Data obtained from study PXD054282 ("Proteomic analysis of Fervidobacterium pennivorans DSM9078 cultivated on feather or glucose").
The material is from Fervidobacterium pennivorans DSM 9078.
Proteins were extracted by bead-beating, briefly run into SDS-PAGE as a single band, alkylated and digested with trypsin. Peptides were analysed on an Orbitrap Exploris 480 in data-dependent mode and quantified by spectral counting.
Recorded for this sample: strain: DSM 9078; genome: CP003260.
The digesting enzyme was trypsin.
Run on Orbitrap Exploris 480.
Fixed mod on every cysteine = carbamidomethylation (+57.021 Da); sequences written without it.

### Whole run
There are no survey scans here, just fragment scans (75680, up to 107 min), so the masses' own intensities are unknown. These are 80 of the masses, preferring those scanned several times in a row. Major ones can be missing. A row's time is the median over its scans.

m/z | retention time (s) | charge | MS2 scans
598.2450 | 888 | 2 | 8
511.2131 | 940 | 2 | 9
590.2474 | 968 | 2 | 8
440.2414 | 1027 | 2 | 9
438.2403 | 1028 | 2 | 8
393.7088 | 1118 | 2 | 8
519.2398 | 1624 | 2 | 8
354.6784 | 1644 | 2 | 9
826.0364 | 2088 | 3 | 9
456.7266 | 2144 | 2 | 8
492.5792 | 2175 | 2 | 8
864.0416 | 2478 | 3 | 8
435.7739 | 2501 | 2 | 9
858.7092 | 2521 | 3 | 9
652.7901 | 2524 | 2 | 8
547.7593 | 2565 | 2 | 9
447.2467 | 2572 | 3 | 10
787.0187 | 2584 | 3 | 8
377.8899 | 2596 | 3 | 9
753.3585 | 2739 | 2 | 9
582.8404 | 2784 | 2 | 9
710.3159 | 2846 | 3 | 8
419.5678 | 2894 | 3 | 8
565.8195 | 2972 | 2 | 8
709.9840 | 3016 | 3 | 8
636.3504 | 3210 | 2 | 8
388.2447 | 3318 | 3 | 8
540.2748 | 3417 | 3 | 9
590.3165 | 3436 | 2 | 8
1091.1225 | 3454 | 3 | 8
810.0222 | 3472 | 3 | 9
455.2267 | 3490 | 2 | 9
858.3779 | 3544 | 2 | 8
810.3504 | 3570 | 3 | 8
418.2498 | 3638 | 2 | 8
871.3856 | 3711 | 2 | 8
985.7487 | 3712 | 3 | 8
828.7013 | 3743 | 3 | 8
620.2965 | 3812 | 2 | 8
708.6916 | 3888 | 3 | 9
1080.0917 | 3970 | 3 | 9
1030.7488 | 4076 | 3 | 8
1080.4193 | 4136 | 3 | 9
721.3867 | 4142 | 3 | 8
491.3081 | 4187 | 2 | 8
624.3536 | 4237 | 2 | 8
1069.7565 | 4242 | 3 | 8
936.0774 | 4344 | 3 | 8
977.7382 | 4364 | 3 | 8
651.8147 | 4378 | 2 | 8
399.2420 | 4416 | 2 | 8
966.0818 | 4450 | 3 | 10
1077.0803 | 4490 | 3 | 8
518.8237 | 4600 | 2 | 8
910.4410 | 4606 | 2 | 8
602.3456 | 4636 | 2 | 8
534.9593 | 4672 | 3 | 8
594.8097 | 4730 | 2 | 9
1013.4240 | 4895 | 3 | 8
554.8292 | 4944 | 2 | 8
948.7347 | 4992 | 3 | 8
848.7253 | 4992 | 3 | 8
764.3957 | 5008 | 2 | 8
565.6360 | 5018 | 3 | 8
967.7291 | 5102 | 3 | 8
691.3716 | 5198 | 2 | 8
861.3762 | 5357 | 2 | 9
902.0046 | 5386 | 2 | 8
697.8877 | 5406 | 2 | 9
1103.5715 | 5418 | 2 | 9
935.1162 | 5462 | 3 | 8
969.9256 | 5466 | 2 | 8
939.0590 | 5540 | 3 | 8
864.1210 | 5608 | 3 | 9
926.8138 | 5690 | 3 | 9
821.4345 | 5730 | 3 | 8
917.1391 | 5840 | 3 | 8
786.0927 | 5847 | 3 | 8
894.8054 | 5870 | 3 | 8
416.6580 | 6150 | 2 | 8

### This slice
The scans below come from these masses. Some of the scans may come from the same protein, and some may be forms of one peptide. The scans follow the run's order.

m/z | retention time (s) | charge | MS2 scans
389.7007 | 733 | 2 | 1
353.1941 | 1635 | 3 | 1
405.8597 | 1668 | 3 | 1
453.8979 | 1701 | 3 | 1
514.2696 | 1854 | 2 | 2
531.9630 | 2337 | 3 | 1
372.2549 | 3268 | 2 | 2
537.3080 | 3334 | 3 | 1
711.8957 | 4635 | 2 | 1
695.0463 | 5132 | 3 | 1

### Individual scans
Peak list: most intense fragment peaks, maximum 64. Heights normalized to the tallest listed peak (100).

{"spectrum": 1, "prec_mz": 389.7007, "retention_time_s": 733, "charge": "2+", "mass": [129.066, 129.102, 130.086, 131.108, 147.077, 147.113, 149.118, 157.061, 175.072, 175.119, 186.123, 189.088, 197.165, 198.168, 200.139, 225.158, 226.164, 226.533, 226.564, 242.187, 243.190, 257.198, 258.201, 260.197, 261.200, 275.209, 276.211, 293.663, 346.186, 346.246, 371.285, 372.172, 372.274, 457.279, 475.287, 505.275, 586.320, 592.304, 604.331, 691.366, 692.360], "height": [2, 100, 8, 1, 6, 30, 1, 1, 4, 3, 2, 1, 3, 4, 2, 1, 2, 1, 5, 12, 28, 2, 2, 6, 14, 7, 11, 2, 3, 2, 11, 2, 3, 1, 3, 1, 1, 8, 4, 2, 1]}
Plausible peptides:
- SSEEAKK, probability 0.99
Peak identities:
* 129.102 = y1-H2O
* 130.086 = y1-NH3
* 147.077 = a2
* 147.113 = y1
* 157.061 = b2-H2O
* 175.072 = b2
* 257.198 = y2-H2O
* 275.209 = y2
* 293.663 = y5-H2O^2
* 346.186 = y6^2
* 346.246 = y3
* 457.279 = y4-H2O
* 475.287 = y4
* 586.320 = y5-H2O
* 604.331 = y5
* 691.366 = y6

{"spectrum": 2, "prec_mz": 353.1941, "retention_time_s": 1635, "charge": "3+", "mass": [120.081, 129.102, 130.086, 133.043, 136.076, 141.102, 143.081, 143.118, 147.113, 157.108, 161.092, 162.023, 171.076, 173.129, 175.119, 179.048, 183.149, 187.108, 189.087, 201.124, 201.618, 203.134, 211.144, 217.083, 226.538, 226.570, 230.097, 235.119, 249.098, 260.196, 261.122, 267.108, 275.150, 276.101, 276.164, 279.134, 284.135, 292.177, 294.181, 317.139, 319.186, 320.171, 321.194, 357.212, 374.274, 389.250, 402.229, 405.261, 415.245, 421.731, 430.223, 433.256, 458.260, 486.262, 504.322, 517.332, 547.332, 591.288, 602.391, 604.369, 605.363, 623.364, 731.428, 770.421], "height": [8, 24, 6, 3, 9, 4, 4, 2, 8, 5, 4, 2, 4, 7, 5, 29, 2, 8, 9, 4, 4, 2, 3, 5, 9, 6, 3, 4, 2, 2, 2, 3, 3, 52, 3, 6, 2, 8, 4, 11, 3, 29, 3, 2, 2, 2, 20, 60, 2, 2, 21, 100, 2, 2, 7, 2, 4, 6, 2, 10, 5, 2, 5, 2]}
Plausible peptides:
- STVEHPLFK, probability 0.90
Peak identities:
* 120.081 = Imm-F
* 129.102 = y1-H2O
* 130.086 = y1-NH3
* 147.113 = y1
* 161.092 = a2
* 171.076 = b2-H2O
* 189.087 = b2
* 294.181 = y2
* 321.194 = y5^2
* 504.322 = y4
* 770.421 = y6

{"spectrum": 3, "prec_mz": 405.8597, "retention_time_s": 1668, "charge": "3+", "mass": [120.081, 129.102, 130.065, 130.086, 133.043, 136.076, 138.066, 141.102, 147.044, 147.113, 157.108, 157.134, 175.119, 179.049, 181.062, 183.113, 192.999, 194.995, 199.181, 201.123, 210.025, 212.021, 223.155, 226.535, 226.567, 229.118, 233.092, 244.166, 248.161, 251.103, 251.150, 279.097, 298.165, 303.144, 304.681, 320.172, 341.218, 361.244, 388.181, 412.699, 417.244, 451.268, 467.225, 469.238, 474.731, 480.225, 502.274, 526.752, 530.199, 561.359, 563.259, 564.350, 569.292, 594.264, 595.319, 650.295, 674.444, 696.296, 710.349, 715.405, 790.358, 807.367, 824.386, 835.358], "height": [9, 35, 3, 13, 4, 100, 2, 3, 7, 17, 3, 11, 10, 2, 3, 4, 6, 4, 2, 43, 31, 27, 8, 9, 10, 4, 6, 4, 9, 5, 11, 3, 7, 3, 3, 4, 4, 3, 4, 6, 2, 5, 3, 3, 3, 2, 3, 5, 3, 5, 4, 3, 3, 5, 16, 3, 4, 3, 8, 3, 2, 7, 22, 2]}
Plausible peptides:
- YDINDYREK, probability 0.99
Peak identities:
* 129.102 = y1-H2O
* 130.086 = y1-NH3
* 136.076 = Imm-Y
* 147.113 = y1
* 251.103 = a2
* 279.097 = b2
* 298.165 = y4^2
* 412.699 = y6^2
* 469.238 = y7^2
* 526.752 = y8^2
* 595.319 = y4
* 710.349 = y5
* 807.367 = y6-NH3
* 824.386 = y6
Apparently also in the isolation window: HLSLLTK, 2+, precursor 406.26. Ions: y2 248.161, b2 251.150, y3 361.244, b4 451.268, y5 561.359, b5 564.350, y6 674.444

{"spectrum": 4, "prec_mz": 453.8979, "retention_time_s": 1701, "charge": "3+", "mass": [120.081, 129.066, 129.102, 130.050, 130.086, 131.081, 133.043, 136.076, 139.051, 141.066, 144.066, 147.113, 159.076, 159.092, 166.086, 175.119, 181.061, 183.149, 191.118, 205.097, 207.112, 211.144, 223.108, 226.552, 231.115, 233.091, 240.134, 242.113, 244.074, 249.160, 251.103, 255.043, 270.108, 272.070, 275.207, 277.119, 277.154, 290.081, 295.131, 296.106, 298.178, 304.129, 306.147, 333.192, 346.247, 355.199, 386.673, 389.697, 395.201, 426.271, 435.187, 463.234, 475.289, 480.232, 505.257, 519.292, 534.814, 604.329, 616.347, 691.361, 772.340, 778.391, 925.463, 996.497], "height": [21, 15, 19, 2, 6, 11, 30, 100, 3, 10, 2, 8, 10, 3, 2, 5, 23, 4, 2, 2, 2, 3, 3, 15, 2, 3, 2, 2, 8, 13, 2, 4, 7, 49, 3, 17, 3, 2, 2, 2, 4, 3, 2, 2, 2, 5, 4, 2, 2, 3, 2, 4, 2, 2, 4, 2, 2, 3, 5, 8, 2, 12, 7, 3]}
Relative to scan 1, the neutral mass is about 581.29 Da heavier. The peaks in common include scan 1's y1, y2, y3, y4, y5 and y6.
Plausible peptides:
- LYSAFSSEEAKK, probability 0.99
Peak identities:
* 120.081 = Imm-F
* 129.102 = y1-H2O
* 130.086 = y1-NH3
* 136.076 = Imm-Y
* 147.113 = y1
* 249.160 = a2
* 275.207 = y2
* 277.154 = b2
* 306.147 = internal SAF
* 346.247 = y3
* 389.697 = y7^2
* 463.234 = y8^2
* 475.289 = y4
* 604.329 = y5
* 691.361 = y6
* 778.391 = y7
* 925.463 = y8
* 996.497 = y9

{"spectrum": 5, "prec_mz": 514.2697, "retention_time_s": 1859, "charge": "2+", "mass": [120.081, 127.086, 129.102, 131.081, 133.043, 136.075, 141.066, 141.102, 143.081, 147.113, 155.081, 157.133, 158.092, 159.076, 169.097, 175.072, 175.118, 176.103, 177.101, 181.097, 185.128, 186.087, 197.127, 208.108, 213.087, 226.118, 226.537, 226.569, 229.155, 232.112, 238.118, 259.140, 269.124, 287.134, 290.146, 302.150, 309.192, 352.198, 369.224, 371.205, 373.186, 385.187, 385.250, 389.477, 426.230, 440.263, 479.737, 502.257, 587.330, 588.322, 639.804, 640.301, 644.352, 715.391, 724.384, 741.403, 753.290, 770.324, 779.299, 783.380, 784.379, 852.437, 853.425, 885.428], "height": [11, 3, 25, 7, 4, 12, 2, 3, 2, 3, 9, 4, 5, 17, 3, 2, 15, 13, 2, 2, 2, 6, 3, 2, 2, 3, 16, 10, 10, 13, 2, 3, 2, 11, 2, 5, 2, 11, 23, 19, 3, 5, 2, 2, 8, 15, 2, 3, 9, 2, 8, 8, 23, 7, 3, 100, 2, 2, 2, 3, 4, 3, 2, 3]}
Plausible peptides:
- TGQPGFAPPR, probability 0.99
Peak identities:
* 120.081 = Imm-F
* 127.086 = internal PG-CO
* 131.081 = a2
* 141.066 = b2-H2O
* 141.102 = internal AP-CO
* 155.081 = internal PG
* 158.092 = y1-NH3
* 159.076 = b2
* 169.097 = internal AP
* 175.118 = y1
* 186.087 = internal GQ
* 226.118 = internal QP
* 259.140 = a3
* 269.124 = b3-H2O
* 287.134 = b3
* 302.150 = internal PGF
* 352.198 = y3-NH3
* 369.224 = y3
* 371.205 = y7^2
* 373.186 = internal PGFA
* 440.263 = y4
* 587.330 = y5
* 644.352 = y6
* 724.384 = y7-NH3
* 741.403 = y7
* 852.437 = y8-NH3
* 853.425 = b9

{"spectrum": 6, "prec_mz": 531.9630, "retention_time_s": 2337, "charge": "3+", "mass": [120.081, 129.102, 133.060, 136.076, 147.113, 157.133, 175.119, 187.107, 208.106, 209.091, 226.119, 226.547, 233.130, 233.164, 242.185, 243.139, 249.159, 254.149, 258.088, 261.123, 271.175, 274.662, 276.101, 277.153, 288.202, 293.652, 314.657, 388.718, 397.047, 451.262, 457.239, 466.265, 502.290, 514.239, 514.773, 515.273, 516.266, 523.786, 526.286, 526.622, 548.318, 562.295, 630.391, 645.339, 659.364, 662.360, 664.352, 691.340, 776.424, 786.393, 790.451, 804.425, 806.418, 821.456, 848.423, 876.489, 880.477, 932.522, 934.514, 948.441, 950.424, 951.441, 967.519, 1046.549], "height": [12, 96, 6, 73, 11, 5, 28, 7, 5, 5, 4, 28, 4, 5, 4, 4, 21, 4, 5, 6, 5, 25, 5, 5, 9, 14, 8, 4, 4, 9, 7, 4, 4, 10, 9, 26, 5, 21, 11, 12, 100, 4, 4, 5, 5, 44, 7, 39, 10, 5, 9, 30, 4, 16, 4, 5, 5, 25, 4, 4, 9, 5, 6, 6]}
Plausible peptides:
- YIREELKNPYIR, probability 0.99
Peak identities:
* 136.076 = Imm-Y
* 175.119 = y1
* 233.130 = internal PY-CO
* 242.185 = internal LK
* 249.159 = a2
* 261.123 = internal PY
* 271.175 = y2-NH3
* 274.662 = y4^2
* 277.153 = b2
* 288.202 = y2
* 451.262 = y3
* 514.773 = b8-H2O^2
* 515.273 = b8-NH3^2
* 523.786 = b8^2
* 526.286 = p-NH3^3
* 526.622 = p-NH3^3 isotope
* 548.318 = y4
* 562.295 = b4
* 645.339 = y5-NH3
* 659.364 = y10^2
* 662.360 = y5
* 691.340 = b5
* 776.424 = a6
* 790.451 = y6
* 804.425 = b6
* 932.522 = b7
* 1046.549 = b8

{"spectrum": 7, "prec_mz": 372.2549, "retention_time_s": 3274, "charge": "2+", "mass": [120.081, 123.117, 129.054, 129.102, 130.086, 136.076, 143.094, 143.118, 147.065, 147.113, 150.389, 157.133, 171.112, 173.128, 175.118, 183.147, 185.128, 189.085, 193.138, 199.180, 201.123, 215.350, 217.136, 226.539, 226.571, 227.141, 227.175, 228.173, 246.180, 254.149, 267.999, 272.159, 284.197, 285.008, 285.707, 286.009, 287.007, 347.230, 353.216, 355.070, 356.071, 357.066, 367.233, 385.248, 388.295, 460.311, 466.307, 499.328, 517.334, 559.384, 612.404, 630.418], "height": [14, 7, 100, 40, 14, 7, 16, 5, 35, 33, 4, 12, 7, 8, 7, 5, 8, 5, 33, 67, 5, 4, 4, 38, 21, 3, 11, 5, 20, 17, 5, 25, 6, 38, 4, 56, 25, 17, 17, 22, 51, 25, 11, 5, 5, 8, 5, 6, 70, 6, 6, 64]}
Plausible peptides:
- ILGLTVK, probability 0.99
Peak identities:
* 129.102 = y1-H2O
* 130.086 = y1-NH3
* 147.113 = y1
* 199.180 = a2
* 227.175 = b2
* 228.173 = y2-H2O
* 246.180 = y2
* 254.149 = internal GLT-H2O
* 272.159 = internal GLT
* 284.197 = b3
* 347.230 = y3
* 460.311 = y4
* 499.328 = y5-H2O
* 517.334 = y5
* 612.404 = y6-H2O
* 630.418 = y6

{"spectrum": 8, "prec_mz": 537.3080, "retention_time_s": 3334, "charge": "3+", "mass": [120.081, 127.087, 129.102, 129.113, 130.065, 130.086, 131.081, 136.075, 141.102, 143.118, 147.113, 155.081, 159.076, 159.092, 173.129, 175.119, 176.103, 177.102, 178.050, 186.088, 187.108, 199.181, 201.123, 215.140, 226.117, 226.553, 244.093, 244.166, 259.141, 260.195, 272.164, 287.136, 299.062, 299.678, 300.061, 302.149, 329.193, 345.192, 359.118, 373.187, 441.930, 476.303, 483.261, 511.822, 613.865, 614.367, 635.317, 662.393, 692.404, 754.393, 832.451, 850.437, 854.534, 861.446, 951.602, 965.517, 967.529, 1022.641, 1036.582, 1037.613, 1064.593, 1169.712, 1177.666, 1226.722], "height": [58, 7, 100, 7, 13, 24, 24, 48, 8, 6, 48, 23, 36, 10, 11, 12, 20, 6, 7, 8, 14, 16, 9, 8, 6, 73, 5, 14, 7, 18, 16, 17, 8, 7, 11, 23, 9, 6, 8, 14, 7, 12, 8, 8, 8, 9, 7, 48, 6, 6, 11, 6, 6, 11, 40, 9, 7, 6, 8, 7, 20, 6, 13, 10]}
Compared with scan 5, the neutral mass is about 582.38 Da heavier. Recurring here: scan 5's b2 and b3. Moved by the same mass, divided by the ion's charge: that scan's y3 to 951.602 (y8 here), y4 to 1022.641 (y9 here), y5 to 1169.712 (y10 here), y6 to 1226.722 (y11 here), y7^2 to 662.393 (y12^2 here).
Plausible peptides:
- TGQPGFAPPREIVLK, probability 0.99
Peak identities:
* 120.081 = Imm-F
* 129.102 = y1-H2O
* 129.113 = Imm-R
* 130.086 = y1-NH3
* 131.081 = a2
* 147.113 = y1
* 159.076 = b2
* 259.141 = a3
* 260.195 = y2
* 287.136 = b3
* 302.149 = internal PGF
* 373.187 = internal PGFA
* 441.930 = y12^3
* 476.303 = y8^2
* 511.822 = y9^2
* 613.865 = y11^2
* 614.367 = y11^2 isotope
* 662.393 = y12^2
* 692.404 = internal PPREIV
* 951.602 = y8
* 1022.641 = y9
* 1169.712 = y10
* 1226.722 = y11

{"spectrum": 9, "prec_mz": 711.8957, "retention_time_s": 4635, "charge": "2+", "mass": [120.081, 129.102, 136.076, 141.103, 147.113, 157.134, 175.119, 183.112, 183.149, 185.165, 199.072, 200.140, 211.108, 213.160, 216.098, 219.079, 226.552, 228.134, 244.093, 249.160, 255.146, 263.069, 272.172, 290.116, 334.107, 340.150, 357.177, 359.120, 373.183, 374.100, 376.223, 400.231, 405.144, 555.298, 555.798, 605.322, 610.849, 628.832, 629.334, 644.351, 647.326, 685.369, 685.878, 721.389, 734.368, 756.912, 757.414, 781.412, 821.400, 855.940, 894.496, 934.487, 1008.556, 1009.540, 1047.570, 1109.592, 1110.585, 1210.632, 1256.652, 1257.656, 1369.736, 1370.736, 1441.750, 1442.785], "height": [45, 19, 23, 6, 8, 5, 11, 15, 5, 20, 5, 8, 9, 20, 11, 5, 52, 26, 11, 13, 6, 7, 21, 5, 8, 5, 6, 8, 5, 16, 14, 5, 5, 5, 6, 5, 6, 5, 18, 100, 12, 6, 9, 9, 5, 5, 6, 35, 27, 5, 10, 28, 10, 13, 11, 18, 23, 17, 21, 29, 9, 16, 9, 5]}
Plausible peptides:
- VIYIISEVTETR, probability 0.99
Peak identities:
* 136.076 = Imm-Y
* 175.119 = y1
* 185.165 = a2
* 213.160 = b2
* 376.223 = b3
* 605.322 = y5
* 734.368 = y6
* 821.400 = y7
* 934.487 = y8
* 1047.570 = y9
* 1210.632 = y10
Apparently also in the isolation window: INEDM[Oxidation]AALFTNLHPFQPR, 3+, precursor 710.69. Ions: b2 228.134, y2 272.172, b3 357.177, y3 400.231, y5 644.351, y6 781.412, y7 894.496, y9 1109.592, y10 1256.652, y11 1369.736

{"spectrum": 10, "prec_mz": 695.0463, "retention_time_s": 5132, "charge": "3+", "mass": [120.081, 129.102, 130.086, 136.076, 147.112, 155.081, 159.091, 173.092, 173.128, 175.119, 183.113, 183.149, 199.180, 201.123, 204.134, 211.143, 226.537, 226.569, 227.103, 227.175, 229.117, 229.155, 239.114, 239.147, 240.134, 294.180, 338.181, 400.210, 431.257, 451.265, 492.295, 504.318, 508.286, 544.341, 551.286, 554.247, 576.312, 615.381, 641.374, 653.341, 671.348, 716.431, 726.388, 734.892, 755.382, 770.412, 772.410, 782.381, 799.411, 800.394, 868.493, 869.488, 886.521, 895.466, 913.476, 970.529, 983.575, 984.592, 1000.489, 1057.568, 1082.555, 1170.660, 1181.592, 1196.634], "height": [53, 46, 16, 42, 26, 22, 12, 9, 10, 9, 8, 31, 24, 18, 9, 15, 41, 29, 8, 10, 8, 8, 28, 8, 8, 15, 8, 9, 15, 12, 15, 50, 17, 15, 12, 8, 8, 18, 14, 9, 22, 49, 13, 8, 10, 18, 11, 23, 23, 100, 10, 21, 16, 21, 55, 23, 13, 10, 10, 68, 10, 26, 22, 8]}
Relative to scan 2, the neutral mass is about 1025.56 Da heavier. The peaks in common include that scan's y1, y2, y4 and y6.
Plausible peptides:
- HTVIGYEILSTVEHPLFK, probability 0.99
Peak identities:
* 120.081 = Imm-F
* 129.102 = y1-H2O
* 130.086 = y1-NH3
* 136.076 = Imm-Y
* 147.112 = y1
* 173.128 = internal TV-CO
* 183.113 = internal TV-H2O
* 183.149 = internal PL-CO
* 199.180 = internal IL-CO
* 201.123 = internal TV
* 204.134 = y3^2
* 211.143 = internal PL
* 227.175 = internal IL
* 229.117 = internal VE
* 239.114 = b2
* 294.180 = y2
* 338.181 = b3
* 451.265 = b4
* 504.318 = y4
* 508.286 = b5
* 641.374 = y5
* 653.341 = b6-H2O
* 671.348 = b6
* 770.412 = y6
* 782.381 = b7-H2O
* 800.394 = b7
* 869.488 = y7
* 895.466 = b16^2
* 913.476 = b8
* 970.529 = y8
* 1057.568 = y9
* 1170.660 = y10
* 1196.634 = b11-H2O

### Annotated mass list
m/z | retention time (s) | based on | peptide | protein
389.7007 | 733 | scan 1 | SSEEAKK | Response regulator containing a CheY-like receiver domain and an HD-GYP domain (H9UEN9)
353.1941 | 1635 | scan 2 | STVEHPLFK | Response regulator containing a CheY-like receiver domain and an HD-GYP domain (H9UEN9)
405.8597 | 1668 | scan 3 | YDINDYREK | Response regulator containing a CheY-like receiver domain and an HD-GYP domain (H9UEN9)
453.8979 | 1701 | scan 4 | LYSAFSSEEAKK | Response regulator containing a CheY-like receiver domain and an HD-GYP domain (H9UEN9)
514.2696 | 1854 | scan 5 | TGQPGFAPPR | Response regulator containing a CheY-like receiver domain and an HD-GYP domain (H9UEN9)
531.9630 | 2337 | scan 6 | YIREELKNPYIR | Response regulator containing a CheY-like receiver domain and an HD-GYP domain (H9UEN9)
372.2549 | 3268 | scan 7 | ILGLTVK | Response regulator containing a CheY-like receiver domain and an HD-GYP domain (H9UEN9)
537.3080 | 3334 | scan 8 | TGQPGFAPPREIVLK | Response regulator containing a CheY-like receiver domain and an HD-GYP domain (H9UEN9)
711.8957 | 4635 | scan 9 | VIYIISEVTETR | Response regulator containing a CheY-like receiver domain and an HD-GYP domain (H9UEN9)
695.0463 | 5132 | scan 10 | HTVIGYEILSTVEHPLFK | Response regulator containing a CheY-like receiver domain and an HD-GYP domain (H9UEN9)

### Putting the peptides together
- Scans 1, 2, 3, 4, 5, 6, 7, 8, 9 and 10: 10 peptides of Response regulator containing a CheY-like receiver domain and an HD-GYP domain (Ferpe_1933, H9UEN9). These scans cover residues 49-60, 89-100, 105-128, 192-198, 284-295 and 363-380 of its 477 residues.